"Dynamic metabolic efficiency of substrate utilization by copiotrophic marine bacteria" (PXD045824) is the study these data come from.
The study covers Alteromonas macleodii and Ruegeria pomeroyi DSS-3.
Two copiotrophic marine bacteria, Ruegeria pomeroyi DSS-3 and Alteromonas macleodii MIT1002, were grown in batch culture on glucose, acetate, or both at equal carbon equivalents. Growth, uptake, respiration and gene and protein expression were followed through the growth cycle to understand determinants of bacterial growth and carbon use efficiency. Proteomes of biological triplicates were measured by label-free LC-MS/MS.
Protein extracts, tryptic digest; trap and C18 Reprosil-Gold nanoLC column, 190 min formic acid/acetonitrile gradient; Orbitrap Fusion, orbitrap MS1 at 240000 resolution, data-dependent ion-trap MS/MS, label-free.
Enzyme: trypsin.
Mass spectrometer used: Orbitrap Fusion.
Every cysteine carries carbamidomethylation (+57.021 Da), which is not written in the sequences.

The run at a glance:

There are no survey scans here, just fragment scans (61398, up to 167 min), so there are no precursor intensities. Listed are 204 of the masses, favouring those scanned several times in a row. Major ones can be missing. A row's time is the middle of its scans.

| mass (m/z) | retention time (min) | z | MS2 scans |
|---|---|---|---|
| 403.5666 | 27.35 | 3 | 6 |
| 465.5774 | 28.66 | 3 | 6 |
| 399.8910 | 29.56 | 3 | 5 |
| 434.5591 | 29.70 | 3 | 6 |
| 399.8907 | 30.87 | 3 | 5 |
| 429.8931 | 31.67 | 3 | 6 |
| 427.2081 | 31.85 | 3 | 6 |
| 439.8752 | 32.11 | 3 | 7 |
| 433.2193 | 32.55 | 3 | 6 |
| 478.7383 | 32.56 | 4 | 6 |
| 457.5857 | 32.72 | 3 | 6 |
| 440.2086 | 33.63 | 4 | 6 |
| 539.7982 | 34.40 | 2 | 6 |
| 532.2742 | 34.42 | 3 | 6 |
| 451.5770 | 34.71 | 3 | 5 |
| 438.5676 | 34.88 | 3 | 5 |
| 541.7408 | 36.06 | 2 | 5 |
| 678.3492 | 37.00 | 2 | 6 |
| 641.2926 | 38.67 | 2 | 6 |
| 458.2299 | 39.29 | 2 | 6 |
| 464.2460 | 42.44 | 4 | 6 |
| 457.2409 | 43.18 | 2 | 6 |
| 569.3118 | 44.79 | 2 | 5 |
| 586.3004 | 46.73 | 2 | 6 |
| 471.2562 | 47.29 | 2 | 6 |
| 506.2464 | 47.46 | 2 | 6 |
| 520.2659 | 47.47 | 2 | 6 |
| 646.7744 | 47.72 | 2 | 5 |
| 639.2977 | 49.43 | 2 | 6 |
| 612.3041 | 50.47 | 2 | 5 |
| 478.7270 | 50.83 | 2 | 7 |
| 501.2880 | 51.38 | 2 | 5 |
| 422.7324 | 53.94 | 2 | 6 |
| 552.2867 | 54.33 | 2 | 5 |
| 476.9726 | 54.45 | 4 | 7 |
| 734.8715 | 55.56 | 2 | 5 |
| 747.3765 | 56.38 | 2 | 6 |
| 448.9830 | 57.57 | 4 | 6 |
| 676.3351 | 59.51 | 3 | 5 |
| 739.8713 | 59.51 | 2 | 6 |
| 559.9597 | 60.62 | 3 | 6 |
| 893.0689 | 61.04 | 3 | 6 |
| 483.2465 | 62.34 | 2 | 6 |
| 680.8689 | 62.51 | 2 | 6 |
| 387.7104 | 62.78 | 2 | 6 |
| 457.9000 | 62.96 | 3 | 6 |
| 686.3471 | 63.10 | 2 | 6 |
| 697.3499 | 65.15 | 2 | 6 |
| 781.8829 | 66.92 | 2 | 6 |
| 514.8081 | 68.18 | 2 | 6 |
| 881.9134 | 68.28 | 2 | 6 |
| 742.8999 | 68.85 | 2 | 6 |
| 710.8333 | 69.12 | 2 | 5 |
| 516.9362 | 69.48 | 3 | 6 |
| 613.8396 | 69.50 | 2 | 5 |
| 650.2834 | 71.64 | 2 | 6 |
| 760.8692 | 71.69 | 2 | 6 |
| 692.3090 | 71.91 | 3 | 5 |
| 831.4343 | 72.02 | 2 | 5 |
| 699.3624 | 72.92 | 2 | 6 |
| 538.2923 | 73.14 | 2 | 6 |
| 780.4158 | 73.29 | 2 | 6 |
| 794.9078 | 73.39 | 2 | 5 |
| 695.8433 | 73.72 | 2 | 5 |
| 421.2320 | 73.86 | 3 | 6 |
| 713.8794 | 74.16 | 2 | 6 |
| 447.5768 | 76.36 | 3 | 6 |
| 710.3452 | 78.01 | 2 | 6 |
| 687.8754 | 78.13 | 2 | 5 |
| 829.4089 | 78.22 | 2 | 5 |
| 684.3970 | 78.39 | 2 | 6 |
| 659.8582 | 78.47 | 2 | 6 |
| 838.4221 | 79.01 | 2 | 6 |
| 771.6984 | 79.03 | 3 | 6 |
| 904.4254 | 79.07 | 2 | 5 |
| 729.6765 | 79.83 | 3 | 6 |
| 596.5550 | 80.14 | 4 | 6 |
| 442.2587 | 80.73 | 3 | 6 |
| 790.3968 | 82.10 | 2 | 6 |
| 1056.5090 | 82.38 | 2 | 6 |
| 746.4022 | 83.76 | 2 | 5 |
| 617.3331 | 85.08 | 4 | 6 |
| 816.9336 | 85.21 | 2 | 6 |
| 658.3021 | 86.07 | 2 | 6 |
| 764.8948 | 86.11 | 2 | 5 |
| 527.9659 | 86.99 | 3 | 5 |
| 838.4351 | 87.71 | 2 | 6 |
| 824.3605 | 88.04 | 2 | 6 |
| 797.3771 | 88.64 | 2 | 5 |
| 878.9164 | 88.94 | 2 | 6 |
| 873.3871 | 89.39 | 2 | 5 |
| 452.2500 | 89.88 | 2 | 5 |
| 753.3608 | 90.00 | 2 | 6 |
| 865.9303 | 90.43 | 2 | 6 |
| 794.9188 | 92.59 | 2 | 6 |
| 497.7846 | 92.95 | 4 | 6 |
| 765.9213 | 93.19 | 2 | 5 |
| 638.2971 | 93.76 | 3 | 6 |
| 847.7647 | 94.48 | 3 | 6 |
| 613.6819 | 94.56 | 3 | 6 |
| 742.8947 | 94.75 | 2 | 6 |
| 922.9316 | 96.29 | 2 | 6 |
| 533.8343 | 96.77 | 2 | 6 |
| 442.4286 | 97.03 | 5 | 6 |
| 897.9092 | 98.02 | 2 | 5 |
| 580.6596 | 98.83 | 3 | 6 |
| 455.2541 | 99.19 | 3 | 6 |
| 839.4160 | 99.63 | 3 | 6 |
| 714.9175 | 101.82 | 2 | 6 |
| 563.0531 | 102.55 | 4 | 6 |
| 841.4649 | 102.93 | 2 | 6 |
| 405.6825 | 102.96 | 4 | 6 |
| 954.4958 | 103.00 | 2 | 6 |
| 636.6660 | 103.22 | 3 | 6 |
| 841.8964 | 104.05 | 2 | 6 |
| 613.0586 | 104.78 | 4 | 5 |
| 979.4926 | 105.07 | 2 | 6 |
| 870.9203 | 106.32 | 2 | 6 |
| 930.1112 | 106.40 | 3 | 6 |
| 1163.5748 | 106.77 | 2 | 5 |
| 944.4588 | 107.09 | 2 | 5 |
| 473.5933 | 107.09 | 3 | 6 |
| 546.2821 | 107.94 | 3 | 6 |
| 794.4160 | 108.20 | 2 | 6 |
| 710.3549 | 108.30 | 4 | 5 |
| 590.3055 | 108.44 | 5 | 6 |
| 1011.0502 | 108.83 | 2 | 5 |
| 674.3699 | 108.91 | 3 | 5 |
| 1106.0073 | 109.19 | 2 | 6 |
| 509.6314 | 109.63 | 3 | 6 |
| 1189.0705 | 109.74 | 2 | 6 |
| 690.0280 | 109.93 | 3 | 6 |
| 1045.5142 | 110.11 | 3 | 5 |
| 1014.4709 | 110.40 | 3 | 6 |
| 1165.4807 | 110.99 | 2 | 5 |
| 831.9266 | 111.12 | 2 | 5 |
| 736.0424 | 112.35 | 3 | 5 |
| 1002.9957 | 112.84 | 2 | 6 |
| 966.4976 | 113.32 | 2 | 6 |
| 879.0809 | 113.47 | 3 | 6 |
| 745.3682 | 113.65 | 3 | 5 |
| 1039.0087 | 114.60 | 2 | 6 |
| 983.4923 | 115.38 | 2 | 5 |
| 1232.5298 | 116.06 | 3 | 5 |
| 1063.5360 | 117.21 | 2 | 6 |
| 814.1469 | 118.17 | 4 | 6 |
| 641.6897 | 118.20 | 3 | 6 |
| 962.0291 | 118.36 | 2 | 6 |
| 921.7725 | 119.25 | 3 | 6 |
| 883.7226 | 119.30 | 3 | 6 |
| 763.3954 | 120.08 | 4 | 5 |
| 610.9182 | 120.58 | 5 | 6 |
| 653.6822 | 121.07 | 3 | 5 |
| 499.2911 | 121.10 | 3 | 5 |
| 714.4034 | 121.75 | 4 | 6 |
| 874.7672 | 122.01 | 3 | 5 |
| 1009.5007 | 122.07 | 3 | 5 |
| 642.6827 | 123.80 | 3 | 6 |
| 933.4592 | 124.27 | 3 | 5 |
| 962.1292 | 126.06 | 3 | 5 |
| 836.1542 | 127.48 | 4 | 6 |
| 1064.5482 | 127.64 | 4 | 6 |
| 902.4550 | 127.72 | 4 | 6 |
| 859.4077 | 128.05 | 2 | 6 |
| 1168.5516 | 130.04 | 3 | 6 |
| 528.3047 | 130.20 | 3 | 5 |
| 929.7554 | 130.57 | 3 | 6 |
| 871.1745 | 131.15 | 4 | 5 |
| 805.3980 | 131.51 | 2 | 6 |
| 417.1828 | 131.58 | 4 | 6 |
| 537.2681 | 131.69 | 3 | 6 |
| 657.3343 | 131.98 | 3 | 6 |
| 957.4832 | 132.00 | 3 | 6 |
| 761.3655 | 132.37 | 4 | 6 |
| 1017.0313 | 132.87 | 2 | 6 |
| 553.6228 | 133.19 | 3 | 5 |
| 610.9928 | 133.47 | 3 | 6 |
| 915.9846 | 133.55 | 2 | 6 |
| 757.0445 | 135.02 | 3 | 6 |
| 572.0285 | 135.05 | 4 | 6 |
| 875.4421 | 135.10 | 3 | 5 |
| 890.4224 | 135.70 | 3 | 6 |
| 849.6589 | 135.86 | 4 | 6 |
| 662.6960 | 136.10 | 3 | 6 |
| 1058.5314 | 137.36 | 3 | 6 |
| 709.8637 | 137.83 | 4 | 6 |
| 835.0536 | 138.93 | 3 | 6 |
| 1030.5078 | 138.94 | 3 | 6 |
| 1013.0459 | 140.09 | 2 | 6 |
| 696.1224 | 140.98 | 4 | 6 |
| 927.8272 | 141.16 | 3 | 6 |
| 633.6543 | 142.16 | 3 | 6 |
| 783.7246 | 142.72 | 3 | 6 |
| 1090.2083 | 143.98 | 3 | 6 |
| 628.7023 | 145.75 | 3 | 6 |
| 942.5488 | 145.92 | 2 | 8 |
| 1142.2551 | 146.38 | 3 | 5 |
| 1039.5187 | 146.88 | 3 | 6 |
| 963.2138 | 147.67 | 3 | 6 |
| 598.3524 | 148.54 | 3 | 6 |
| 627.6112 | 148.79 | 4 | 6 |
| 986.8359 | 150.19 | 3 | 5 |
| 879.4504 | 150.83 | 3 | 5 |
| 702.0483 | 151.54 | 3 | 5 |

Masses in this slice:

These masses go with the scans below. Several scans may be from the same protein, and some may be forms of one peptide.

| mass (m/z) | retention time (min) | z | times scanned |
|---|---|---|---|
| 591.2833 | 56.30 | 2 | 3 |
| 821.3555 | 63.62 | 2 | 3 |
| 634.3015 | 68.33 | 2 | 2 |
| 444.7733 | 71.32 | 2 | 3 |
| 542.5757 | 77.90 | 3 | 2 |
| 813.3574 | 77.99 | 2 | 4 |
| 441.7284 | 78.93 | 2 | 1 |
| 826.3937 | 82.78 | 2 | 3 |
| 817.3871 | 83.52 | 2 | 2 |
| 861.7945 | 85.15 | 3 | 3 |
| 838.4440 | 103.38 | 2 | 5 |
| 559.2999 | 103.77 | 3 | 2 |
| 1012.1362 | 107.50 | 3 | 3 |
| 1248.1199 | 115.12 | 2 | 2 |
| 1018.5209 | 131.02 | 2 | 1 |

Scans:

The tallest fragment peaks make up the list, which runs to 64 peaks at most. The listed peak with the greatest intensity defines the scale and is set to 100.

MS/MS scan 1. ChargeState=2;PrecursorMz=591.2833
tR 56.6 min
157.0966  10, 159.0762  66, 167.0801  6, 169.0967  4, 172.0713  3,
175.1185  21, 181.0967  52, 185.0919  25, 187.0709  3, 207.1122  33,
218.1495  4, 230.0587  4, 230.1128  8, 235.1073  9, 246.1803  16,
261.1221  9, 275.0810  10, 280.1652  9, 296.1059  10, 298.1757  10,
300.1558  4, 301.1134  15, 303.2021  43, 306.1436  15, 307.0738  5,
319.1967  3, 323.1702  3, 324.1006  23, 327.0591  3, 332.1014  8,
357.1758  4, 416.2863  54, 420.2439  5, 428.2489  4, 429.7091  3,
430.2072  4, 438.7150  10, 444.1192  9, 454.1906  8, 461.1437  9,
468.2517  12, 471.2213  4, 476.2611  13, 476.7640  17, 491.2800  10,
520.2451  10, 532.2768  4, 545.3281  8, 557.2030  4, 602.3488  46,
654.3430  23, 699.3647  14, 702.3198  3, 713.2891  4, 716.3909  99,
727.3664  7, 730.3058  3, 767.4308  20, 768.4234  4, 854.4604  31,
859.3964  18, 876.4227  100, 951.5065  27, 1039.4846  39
Peak labels: y2 246.1803, y3 303.2021, y4 416.2863, y5 545.3281, y6 602.3488, y7 716.3909, y8 876.4227, y8^2+ 438.7150, y9 1039.4846, y9^2+ 520.2451, b3 306.1436, y7-NH3 699.3647, y8-NH3 859.3964, y8-H2O^2+ 429.7091, int(GV) 157.0966, int(GE-CO) 159.0762, int(NG) 172.0713, int(GE) 187.0709, int(AY-CO) 207.1122, int(AY) 235.1073, int(CN) 275.0810, int(YC-CO) 296.1059, int(GEL) 300.1558, int(NGE) 301.1134, int(YC) 324.1006, int(CNG) 332.1014, int(GELG) 357.1758, int(CNGE) 461.1437
Possible peptides:
1) AAYCNGELGVK - 99%

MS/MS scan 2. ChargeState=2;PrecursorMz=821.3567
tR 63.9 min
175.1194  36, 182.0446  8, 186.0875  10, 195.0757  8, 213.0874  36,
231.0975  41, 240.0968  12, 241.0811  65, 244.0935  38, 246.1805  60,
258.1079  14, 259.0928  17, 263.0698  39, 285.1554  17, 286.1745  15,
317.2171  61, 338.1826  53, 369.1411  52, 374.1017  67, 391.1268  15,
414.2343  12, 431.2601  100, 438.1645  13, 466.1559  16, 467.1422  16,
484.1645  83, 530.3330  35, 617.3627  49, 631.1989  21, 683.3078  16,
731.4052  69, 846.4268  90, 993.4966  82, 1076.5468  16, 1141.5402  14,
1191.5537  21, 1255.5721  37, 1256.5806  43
Peak labels: y2 246.1805, y3 317.2171, y4 431.2601, y5 530.3330, y6 617.3627, y7 731.4052, y8 846.4268, y9 993.4966, y11 1255.5721, b2 259.0928, y4-NH3 414.2343, y12-H2O^2+ 683.3078, b2-H2O 241.0811, b3-H2O 369.1411, b4-H2O 484.1645, b5-H2O 631.1989, a2 231.0975, int(NA) 186.0875, int(EQ-H2O) 240.0968, int(QD) 244.0935, int(EQ) 258.1079, int(DM[Oxidation]) 263.0698, int(VNA) 285.1554, int(QDM[Oxidation]) 391.1268, y11 13C 1256.5806
Possible peptides:
1) EEQDM[Oxidation]FDNSVNAVK - 99%

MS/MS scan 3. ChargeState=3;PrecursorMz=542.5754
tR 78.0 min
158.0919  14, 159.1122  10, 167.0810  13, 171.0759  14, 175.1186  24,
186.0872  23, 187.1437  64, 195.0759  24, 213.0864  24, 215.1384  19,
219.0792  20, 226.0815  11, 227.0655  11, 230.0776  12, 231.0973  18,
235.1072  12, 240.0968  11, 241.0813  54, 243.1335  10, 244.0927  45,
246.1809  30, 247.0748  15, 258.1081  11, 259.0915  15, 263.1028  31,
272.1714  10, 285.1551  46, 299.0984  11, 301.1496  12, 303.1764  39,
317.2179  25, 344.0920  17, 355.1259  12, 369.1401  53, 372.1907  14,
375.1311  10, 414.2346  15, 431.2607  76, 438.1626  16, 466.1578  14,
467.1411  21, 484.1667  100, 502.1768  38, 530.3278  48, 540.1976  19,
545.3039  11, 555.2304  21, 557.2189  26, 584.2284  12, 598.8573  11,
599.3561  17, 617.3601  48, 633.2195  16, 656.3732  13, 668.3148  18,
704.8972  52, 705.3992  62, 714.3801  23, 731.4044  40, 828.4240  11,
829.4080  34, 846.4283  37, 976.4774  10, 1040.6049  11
Compared with scan 2, the neutral mass is about 15.99 Da lighter. Recurring here: that scan's b2, y2, y3, y4, y5, y6, y7 and y8.
Peak labels: y2 246.1809, y3 317.2179, y3^2+ 159.1122, y4 431.2607, y5 530.3278, y6 617.3601, y7 731.4044, y8 846.4283, b2 259.0915, b4 502.1768, b5 633.2195, y4-NH3 414.2346, y7-NH3 714.3801, y8-H2O 828.4240, y8-NH3 829.4080, y9-NH3 976.4774, b2-H2O 241.0813, b3-H2O 369.1401, b4-H2O 484.1667, a2 231.0973, int(NA-CO) 158.0919, int(NA) 186.0872, int(DM-CO) 219.0792, int(DN) 230.0776, int(FD-CO) 235.1072, int(EQ-H2O) 240.0968, int(QD) 244.0927, int(DM) 247.0748, int(EQ) 258.1081, int(FD) 263.1028, int(VNA) 285.1551, int(NSV) 301.1496, int(QDM) 375.1311
Possible peptides:
1) EEQDMFDNSVNAVK - 99%

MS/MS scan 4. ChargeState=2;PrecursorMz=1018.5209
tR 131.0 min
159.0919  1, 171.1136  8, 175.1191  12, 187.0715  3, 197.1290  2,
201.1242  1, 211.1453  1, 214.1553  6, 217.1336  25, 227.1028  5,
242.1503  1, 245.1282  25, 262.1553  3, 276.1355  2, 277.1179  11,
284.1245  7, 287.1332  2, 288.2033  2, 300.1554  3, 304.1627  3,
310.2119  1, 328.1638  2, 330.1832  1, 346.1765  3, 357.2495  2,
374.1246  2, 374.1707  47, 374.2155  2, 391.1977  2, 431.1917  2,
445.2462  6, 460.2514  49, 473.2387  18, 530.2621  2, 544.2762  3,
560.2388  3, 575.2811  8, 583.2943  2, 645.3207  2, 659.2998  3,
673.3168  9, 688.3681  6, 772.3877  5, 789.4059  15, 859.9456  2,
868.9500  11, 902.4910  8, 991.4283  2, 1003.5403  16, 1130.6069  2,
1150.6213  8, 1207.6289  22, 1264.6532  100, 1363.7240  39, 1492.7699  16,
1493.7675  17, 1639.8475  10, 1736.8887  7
Peak labels: y1 175.1191, y2 304.1627, y4 460.2514, y5 575.2811, y6 688.3681, y7 789.4059, y8 902.4910, y9 1003.5403, y10 1150.6213, y11 1207.6289, y12 1264.6532, y13 1363.7240, y14 1492.7699, y15 1639.8475, y16 1736.8887, y16^2+ 868.9500, b2 171.1136, b3 300.1554, b5 544.2762, b6 673.3168, b7 772.3877, y2-NH3 287.1332, y16-H2O^2+ 859.9456, a6 645.3207, int(GE) 187.0715, int(PF-CO) 217.1336, int(EP) 227.1028, int(PF) 245.1282, int(FE) 277.1179, int(GEP) 284.1245, int(EPF) 374.1707, int(GEPF) 431.1917, int(PFEV) 473.2387, int(PFEVG) 530.2621, y14 13C 1493.7675
Possible peptides:
1) LGEPFEVGGFTLTLDGVER - 50%
2) IGEPFEVGGFTLTLDGVER - 50%
I/L variants: identical fragment masses.

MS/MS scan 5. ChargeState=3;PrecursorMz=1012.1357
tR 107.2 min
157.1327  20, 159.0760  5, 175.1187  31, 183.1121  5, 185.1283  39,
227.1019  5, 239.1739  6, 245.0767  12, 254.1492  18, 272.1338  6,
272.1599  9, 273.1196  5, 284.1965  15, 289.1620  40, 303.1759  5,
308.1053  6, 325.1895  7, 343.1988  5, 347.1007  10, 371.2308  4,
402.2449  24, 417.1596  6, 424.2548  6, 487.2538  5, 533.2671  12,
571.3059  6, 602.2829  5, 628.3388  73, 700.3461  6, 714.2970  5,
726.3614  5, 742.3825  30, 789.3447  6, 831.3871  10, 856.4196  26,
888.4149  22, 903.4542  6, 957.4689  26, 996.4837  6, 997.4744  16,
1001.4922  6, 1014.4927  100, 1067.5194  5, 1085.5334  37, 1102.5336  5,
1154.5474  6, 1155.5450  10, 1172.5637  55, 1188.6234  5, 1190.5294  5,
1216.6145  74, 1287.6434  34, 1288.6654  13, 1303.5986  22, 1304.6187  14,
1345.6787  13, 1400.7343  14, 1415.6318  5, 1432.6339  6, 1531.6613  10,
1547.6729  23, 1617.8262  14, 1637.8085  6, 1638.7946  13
Peak labels: no assignments
Possible peptides: no reliable match

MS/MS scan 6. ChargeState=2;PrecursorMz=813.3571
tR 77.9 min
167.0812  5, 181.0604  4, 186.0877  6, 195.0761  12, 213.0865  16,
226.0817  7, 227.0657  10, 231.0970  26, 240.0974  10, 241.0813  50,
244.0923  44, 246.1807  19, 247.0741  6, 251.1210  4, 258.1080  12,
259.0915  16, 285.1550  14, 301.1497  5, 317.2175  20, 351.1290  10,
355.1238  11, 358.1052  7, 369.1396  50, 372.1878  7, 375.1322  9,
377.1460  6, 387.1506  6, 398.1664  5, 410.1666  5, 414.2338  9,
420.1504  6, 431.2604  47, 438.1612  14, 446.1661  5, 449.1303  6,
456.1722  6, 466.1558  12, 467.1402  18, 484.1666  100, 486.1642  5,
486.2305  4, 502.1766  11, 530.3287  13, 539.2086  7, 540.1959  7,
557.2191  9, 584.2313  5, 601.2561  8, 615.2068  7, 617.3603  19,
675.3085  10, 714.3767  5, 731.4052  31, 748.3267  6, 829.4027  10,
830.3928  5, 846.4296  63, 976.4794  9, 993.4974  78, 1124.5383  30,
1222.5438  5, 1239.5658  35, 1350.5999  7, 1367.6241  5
The same neutral mass as scan 3, in a different charge state and at about the same time. The peaks in common include scan 3's b4, y2, y3, y4, y5, y6, y7 and y8.
Peak labels: y2 246.1807, y3 317.2175, y4 431.2604, y5 530.3287, y6 617.3603, y7 731.4052, y8 846.4296, y9 993.4974, y10 1124.5383, y11 1239.5658, y12 1367.6241, b2 259.0915, b3 387.1506, b4 502.1766, y4-NH3 414.2338, y7-NH3 714.3767, y8-NH3 829.4027, y9-NH3 976.4794, y11-NH3 1222.5438, y12-NH3 1350.5999, y12-H2O^2+ 675.3085, b2-H2O 241.0813, b3-H2O 369.1396, b4-H2O 484.1666, b5-H2O 615.2068, a2 231.0970, int(NA) 186.0877, int(EQ-H2O) 240.0974, int(QD) 244.0923, int(DM) 247.0741, int(EQ) 258.1080, int(VNA) 285.1550, int(NSV) 301.1497, int(SVNA) 372.1878, int(QDM) 375.1322, int(FDN) 377.1460
Possible peptides:
1) EEQDMFDNSVNAVK - 99%

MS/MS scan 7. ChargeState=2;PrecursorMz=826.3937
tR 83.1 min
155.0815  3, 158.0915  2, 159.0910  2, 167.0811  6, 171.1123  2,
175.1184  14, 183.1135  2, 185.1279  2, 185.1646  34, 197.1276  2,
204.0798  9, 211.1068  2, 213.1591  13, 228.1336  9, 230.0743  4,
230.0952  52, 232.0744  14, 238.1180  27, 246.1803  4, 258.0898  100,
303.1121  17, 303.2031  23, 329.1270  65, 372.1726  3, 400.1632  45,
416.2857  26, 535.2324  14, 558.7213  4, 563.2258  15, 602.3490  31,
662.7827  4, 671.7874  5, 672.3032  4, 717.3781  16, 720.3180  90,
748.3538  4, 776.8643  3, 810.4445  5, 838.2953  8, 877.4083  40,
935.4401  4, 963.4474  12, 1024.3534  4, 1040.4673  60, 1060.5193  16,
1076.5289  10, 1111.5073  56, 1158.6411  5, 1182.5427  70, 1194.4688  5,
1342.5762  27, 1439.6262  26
Compared with scan 1, the neutral mass is about 470.22 Da heavier. The peaks in common include that scan's y2, y3, y4 and y6.
Peak labels: y2 246.1803, y3 303.2031, y4 416.2857, y6 602.3490, y7 717.3781, y8 877.4083, y9 1040.4673, y10 1111.5073, y11 1182.5427, y12 1342.5762, y12^2+ 671.7874, y13 1439.6262, y13^2+ 720.3180, y14^2+ 776.8643, b2 213.1591, y12-H2O^2+ 662.7827, a2 185.1646, int(LG) 171.1123, int(CA-CO) 204.0798, int(PC-CO) 230.0952, int(CA) 232.0744, int(PC) 258.0898, int(CAA) 303.1121, int(PCA) 329.1270, int(PCAA) 400.1632, int(PCAAY) 563.2258
Possible peptides:
1) VLPCAAYCN[Deamidated]GELGVK - 99%

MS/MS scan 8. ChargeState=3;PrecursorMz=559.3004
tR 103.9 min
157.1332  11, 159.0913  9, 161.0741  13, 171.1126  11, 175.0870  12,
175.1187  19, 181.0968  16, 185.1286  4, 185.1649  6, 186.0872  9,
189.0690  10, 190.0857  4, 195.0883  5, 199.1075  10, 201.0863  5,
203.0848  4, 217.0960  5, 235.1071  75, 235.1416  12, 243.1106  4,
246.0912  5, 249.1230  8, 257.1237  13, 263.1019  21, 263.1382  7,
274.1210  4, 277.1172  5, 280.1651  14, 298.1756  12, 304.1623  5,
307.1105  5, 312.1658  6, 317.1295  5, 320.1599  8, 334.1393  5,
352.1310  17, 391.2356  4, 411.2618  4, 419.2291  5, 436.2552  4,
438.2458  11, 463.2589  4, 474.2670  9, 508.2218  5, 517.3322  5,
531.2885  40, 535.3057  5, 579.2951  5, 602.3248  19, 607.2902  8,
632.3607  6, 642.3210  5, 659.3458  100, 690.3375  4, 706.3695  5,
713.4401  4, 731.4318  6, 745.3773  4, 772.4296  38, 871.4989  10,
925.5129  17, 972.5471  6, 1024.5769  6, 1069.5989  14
Peak labels: y1 175.1187, y2 304.1623, y4 474.2670, y5 531.2885, y6 602.3248, y7 659.3458, y8 772.4296, y9 871.4989, y9^2+ 436.2552, y10 972.5471, y11 1069.5989, y11^2+ 535.3057, b2 189.0690, b3 352.1310, b5 508.2218, b6 607.2902, y7-NH3 642.3210, a2 161.0741, a6 579.2951, int(IG) 171.1126, int(PT-H2O) 181.0968, int(GAG) 186.0872, int(PT) 199.1075, int(YV-CO) 235.1416, int(GAGG) 243.1106, int(YV) 263.1382, int(VPT-H2O) 280.1651, int(VPT) 298.1756, int(YVG) 320.1599, int(PTVI) 411.2618, int(YVGV) 419.2291
Possible peptides:
1) GMYVGVPTVIGAGGIER - 99%
Apparently also in the isolation window: DFAANMVGHVDLSGIK [z=3] - b2 263.1019, b3 334.1393, y5 517.3322, y6 632.3607, y7 731.4318, y9 925.5129, y10 1024.5769

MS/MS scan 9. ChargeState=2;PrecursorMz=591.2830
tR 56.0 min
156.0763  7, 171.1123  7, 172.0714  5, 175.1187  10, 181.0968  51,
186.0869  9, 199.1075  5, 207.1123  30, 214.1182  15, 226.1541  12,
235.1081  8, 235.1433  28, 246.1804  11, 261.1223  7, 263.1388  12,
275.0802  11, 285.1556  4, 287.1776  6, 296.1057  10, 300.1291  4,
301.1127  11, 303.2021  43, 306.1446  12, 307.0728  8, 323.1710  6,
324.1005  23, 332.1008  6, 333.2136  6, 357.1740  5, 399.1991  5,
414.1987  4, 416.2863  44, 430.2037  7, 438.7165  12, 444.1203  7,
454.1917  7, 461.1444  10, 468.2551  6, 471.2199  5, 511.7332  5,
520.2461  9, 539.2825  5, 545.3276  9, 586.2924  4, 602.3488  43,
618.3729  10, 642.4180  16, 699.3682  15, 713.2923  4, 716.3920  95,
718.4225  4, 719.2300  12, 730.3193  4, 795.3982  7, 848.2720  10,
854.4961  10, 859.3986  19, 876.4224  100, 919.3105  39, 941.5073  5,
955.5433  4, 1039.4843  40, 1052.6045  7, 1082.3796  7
Same precursor as scan 1. Recurring here: scan 1's y4, y5, y6, y7, y8, y8^2+, y9 and y9^2+.
Peak labels: y2 246.1804, y3 303.2021, y4 416.2863, y5 545.3276, y6 602.3488, y7 716.3920, y8 876.4224, y8^2+ 438.7165, y9 1039.4843, y9^2+ 520.2461, b3 306.1446, y7-NH3 699.3682, y8-NH3 859.3986, y8-NH3^2+ 430.2037, y9-NH3^2+ 511.7332, int(LG) 171.1123, int(NG) 172.0714, int(AY-CO) 207.1123, int(AY) 235.1081, int(CN) 275.0802, int(YC-CO) 296.1057, int(NGE) 301.1127, int(YC) 324.1005, int(CNG) 332.1008, int(GELG) 357.1740, int(NGEL) 414.1987, int(CNGE) 461.1444
Possible peptides:
1) AAYCNGELGVK - 99%

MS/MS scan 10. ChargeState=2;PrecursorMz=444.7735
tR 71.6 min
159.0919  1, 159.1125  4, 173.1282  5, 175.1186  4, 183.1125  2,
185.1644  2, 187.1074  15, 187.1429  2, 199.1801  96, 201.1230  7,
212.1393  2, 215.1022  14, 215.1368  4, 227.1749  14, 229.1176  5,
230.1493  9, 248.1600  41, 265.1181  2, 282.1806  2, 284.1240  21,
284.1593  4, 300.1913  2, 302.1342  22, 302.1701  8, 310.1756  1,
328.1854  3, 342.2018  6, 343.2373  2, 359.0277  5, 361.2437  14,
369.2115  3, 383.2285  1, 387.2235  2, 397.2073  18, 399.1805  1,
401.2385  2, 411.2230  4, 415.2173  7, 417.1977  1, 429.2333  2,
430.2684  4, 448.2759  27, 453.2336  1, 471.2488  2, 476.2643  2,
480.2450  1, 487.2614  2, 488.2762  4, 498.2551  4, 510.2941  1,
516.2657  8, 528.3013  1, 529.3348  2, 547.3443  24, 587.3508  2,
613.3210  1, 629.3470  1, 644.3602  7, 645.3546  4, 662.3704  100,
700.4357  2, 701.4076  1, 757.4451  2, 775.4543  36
Peak labels: y2 248.1600, y3 361.2437, y4 448.2759, y5 547.3443, y6 662.3704, y7 775.4543, b2 227.1749, b3 342.2018, b5 528.3013, y2-H2O 230.1493, y3-H2O 343.2373, y4-H2O 430.2684, y5-H2O 529.3348, y6-H2O 644.3602, y7-H2O 757.4451, b5-H2O 510.2941, a2 199.1801, int(VS-CO) 159.1125, int(SL-CO) 173.1282, int(SL-H2O) 183.1125, int(VS) 187.1074, int(LT-CO) 187.1429, int(SL) 201.1230, int(DV) 215.1022, int(LT) 215.1368, int(ID) 229.1176, int(VSL-H2O) 282.1806, int(DVS-H2O) 284.1240, int(SLT-H2O) 284.1593, int(VSL) 300.1913, int(DVS) 302.1342, int(SLT) 302.1701, int(IDV) 328.1854, int(VSLT) 401.2385, int(IDVS) 415.2173
Possible peptides:
1) IIDVSLTK - 99%

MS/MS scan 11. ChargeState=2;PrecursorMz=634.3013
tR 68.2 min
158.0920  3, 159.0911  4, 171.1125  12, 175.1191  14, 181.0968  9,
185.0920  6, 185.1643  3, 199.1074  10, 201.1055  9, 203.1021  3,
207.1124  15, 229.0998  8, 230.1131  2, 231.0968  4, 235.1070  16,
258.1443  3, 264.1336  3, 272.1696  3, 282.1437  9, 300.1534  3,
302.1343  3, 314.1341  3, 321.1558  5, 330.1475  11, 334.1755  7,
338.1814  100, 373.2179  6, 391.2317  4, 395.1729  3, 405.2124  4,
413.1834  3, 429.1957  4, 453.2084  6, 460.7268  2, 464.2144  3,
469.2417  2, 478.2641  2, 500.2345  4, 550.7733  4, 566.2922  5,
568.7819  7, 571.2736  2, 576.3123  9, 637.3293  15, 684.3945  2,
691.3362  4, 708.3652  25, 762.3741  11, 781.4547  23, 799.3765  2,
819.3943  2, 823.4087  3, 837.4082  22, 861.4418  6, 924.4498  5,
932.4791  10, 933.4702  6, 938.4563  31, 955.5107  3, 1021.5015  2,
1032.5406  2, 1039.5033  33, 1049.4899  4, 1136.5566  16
Peak labels: y1 175.1191, y2 338.1814, y3 453.2084, y4 566.2922, y5 637.3293, y6 708.3652, y7 837.4082, y8 938.4563, y9 1039.5033, y10 1136.5566, y10^2+ 568.7819, b2 229.0998, b3 330.1475, y1-NH3 158.0920, y2-NH3 321.1558, y6-NH3 691.3362, y7-H2O 819.3943, y8-H2O^2+ 460.7268, y9-H2O 1021.5015, b4-H2O 413.1834, a2 201.1055, int(PT-CO) 171.1125, int(PT-H2O) 181.0968, int(TT-H2O) 185.0920, int(PT) 199.1074, int(TT) 203.1021, int(TE) 231.0968, int(PTT-H2O) 282.1437, int(PTT) 300.1534, int(TEA) 302.1343, int(PTTE) 429.1957, int(PTTEA) 500.2345, int(PTTEAA) 571.2736
Possible peptides:
1) MPTTEAAIDYR - 99%

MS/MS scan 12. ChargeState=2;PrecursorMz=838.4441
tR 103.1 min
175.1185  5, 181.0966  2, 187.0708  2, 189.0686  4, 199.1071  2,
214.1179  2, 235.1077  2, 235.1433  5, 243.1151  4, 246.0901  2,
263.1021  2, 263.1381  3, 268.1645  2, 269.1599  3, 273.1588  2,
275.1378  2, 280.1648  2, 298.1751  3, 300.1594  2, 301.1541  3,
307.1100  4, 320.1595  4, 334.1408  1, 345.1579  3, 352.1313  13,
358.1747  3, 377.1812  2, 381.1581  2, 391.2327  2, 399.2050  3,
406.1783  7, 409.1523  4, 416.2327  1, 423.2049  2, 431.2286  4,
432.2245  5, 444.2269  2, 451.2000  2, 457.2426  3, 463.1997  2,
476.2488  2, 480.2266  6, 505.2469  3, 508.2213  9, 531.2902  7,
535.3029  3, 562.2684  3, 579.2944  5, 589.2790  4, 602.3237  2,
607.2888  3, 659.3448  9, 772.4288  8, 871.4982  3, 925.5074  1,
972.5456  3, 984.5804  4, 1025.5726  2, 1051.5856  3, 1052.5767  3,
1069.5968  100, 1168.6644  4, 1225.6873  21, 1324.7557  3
Same neutral mass as scan 8, in a different charge state. Recurring here: scan 8's y5, y6, y7, y8, y9, y10, y11 and y11^2+.
Peak labels: y1 175.1185, y5 531.2902, y6 602.3237, y7 659.3448, y8 772.4288, y9 871.4982, y10 972.5456, y11 1069.5968, y11^2+ 535.3029, y12 1168.6644, y13 1225.6873, y14 1324.7557, b2 189.0686, b3 352.1313, b4 451.2000, b5 508.2213, b6 607.2888, y4-NH3 457.2426, y11-H2O 1051.5856, y11-NH3 1052.5767, b6-H2O 589.2790, a4 423.2049, a5 480.2266, a6 579.2944, int(PT-H2O) 181.0966, int(PT) 199.1071, int(YV-CO) 235.1433, int(YV) 263.1381, int(VPT-H2O) 280.1648, int(VPT) 298.1751, int(YVG) 320.1595
Possible peptides:
1) GMYVGVPTVIGAGGIER - 99%

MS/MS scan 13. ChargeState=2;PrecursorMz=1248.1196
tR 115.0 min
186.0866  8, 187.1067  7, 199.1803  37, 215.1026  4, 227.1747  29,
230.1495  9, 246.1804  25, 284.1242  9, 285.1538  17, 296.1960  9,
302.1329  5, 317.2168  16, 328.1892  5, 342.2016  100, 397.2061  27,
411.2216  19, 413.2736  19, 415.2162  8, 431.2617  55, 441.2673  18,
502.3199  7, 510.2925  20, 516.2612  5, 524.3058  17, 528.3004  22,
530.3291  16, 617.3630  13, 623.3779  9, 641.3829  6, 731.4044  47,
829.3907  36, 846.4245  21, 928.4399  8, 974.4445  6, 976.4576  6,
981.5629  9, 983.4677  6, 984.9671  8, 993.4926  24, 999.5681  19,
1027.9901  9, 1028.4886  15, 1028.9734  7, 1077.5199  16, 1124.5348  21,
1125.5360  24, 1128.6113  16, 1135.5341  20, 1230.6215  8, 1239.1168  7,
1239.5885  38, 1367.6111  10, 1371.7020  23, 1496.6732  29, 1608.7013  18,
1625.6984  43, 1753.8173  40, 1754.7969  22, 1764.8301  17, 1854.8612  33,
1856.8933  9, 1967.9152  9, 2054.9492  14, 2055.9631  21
Relative to scan 3, the neutral mass is about 869.52 Da heavier. The peaks in common include that scan's y2, y3, y4, y5, y6, y7 and y8. Moved by the same mass: that scan's b2 to 1128.6113 (b10 here), b4 to 1371.7020 (b12 here).
Peak labels: y2 246.1804, y3 317.2168, y4 431.2617, y5 530.3291, y6 617.3630, y7 731.4044, y8 846.4245, y9 993.4926, y10 1124.5348, y11 1239.5885, y12 1367.6111, y13 1496.6732, y14 1625.6984, y15 1753.8173, y16 1854.8612, y17 1967.9152, y18 2054.9492, y18^2+ 1027.9901, y19^2+ 1077.5199, b2 227.1747, b3 342.2016, b4 441.2673, b5 528.3004, b6 641.3829, b9 999.5681, b10 1128.6113, b12 1371.7020, b15 1764.8301, b17^2+ 983.4677, b20^2+ 1125.5360, y8-NH3 829.3907, y9-NH3 976.4576, y14-NH3 1608.7013, b5-H2O 510.2925, b6-H2O 623.3779, b9-H2O 981.5629, b17-H2O^2+ 974.4445, a2 199.1803, a4 413.2736, parent-H2O^2+ 1239.1168, int(NA) 186.0866, int(VS) 187.1067, int(DV) 215.1026, int(TK) 230.1495, int(DVS-H2O) 284.1242, int(VNA) 285.1538, int(DVS) 302.1329, int(IDVS) 415.2162, y18^2+ 13C 1028.4886, y18 13C 2055.9631
Possible peptides:
1) IIDVSLTKEEQDMFDNSVNAVK - 99%

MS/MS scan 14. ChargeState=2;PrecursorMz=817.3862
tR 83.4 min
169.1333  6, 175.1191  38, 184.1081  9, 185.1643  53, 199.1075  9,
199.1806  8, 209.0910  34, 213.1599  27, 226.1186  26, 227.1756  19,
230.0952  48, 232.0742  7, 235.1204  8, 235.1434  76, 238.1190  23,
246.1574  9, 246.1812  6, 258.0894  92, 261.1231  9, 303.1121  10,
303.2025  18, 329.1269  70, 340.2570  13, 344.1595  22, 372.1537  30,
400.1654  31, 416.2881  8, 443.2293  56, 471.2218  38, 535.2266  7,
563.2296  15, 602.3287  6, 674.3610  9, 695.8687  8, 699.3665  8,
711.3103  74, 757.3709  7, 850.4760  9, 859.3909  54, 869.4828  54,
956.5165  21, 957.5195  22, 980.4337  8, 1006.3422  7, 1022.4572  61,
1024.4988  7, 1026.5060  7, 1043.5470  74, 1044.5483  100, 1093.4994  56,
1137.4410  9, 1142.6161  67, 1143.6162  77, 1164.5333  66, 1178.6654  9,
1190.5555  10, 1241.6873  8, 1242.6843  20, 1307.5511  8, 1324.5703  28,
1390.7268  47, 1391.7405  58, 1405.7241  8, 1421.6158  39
Compared with scan 7, the neutral mass is about 18.01 Da lighter. Shared peaks include scan 7's b2, y2, y3 and y4. Moved by the same mass: scan 7's y7 to 699.3665, y8 to 859.3909, y9 to 1022.4572, y10 to 1093.4994, y11 to 1164.5333.
Peak labels: y2 246.1812, y3 303.2025, y4 416.2881, y7 699.3665, y8 859.3909, y9 1022.4572, y10 1093.4994, y11 1164.5333, y12 1324.5703, y13 1421.6158, y13^2+ 711.3103, b2 213.1599, y12-NH3 1307.5511, b7-H2O 757.3709, a2 185.1643, int(CAA) 303.1121, int(PCA) 329.1269, int(PCAA) 400.1654, int(PCAAY) 563.2296
Possible peptides:
1) VLPCAAYCN[Ammonia-loss]GELGVK - 70%

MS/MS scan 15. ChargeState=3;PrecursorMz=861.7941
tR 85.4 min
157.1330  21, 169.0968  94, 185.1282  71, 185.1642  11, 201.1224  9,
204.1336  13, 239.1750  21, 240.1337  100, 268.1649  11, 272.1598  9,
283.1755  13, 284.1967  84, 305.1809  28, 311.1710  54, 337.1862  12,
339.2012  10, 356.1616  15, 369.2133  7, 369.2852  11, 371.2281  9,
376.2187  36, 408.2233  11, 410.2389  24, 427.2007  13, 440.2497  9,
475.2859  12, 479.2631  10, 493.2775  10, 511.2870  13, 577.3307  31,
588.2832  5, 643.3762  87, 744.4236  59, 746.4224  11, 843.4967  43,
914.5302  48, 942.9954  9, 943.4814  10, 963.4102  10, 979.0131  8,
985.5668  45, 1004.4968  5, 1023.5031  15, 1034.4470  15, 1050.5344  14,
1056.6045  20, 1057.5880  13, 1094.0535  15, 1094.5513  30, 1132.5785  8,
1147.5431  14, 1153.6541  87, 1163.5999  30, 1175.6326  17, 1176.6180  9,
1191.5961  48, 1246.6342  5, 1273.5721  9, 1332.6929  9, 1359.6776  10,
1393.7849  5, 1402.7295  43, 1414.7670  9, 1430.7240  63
Peak labels: no assignments
Possible peptides: unidentified

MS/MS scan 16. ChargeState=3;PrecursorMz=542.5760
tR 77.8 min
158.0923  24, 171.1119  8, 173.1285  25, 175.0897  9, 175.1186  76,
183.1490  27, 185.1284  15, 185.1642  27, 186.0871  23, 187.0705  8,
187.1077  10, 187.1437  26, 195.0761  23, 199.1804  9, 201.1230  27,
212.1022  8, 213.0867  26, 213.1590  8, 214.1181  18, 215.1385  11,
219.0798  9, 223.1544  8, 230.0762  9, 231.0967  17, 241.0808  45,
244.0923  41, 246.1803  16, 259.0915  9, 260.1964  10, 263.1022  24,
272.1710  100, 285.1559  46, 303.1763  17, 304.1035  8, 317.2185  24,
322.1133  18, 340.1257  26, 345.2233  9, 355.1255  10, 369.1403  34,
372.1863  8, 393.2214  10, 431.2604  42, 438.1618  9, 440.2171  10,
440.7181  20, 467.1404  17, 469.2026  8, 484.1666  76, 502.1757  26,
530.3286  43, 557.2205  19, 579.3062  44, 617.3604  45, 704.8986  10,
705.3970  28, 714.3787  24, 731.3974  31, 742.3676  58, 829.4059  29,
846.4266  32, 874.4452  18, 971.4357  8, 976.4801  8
The same precursor as scan 3 and at about the same time. The peaks in common include scan 3's b4, y2, y3, y4, y5, y6, y7 and y8.
Peak labels: y2 246.1803, y3 317.2185, y4 431.2604, y5 530.3286, y6 617.3604, y7 731.3974, y8 846.4266, b2 259.0915, b4 502.1757, y7-NH3 714.3787, y8-NH3 829.4059, y9-NH3 976.4801, b2-H2O 241.0808, b3-H2O 369.1403, b4-H2O 484.1666, a2 231.0967, int(VNA) 285.1559, int(SVNA) 372.1863
Possible peptides:
1) EEQDMFDNSVNAVK - 99%

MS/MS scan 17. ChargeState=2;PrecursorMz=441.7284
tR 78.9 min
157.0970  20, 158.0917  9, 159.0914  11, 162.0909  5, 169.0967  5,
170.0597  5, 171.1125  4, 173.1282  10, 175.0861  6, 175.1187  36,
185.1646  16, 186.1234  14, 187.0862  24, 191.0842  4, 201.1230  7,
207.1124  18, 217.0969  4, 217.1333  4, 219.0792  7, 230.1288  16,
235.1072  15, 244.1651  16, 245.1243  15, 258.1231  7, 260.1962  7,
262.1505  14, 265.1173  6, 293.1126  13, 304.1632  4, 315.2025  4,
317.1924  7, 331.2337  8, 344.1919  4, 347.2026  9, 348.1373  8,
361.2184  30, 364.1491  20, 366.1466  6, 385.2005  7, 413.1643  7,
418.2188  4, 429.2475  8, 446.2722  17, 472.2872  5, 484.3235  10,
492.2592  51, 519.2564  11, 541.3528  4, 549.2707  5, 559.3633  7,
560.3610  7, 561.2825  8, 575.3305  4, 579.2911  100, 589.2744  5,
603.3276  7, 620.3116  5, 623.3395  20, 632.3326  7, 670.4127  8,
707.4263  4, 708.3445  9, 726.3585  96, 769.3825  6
Peak labels: y1 175.1187, y2 262.1505, y3 361.2184, y4 492.2592, y5 579.2911, y6 726.3585, b2 157.0970, b3 304.1632, b7 708.3445, y1-NH3 158.0917, y2-NH3 245.1243, y3-NH3 344.1919, y5-H2O 561.2825, int(SM-CO) 191.0842, int(FS-CO) 207.1124, int(FS-H2O) 217.0969, int(SM) 219.0792, int(FS) 235.1072, int(FSM-H2O) 348.1373, int(FSM) 366.1466
Possible peptides:
1) GVFSMVSR - 99%

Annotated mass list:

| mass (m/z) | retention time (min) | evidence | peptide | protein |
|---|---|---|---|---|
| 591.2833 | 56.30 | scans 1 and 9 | AAYCNGELGVK | mdh |
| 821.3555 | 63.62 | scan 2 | EEQDM[Oxidation]FDNSVNAVK | mdh |
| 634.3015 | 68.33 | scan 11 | MPTTEAAIDYR | ccmF |
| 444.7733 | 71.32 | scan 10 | IIDVSLTK | mdh |
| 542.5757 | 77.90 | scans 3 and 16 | EEQDMFDNSVNAVK | mdh |
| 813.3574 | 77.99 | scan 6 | EEQDMFDNSVNAVK | mdh |
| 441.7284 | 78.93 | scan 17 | GVFSMVSR | ccmF |
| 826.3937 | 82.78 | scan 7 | VLPCAAYCN[Deamidated]GELGVK | mdh |
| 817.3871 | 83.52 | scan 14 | VLPCAAYCN[Ammonia-loss]GELGVK (uncertain) | mdh, if the peptide is right |
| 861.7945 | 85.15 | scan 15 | unassigned | - |
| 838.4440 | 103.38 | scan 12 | GMYVGVPTVIGAGGIER | mdh |
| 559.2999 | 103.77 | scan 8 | GMYVGVPTVIGAGGIER | mdh |
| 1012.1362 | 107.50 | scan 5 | unassigned | - |
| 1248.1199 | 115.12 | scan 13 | IIDVSLTKEEQDMFDNSVNAVK | mdh |
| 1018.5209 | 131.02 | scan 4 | LGEPFEVGGFTLTLDGVER (I or L uncertain) | ccmF |

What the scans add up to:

- Scans 1, 2, 3, 6, 7, 8, 9, 10, 12, 13 and 16: 6 peptides of Malate dehydrogenase (mdh, Q5LXE1). These scans cover residues 253-306 of its 320 residues. Scan 14 may belong here too.
- Scans 4, 11 and 17: 3 peptides of Cytochrome c-type biogenesis protein CcmF (ccmF, Q5LS88). These scans cover residues 340-347, 521-539 and 576-586 of its 654 residues.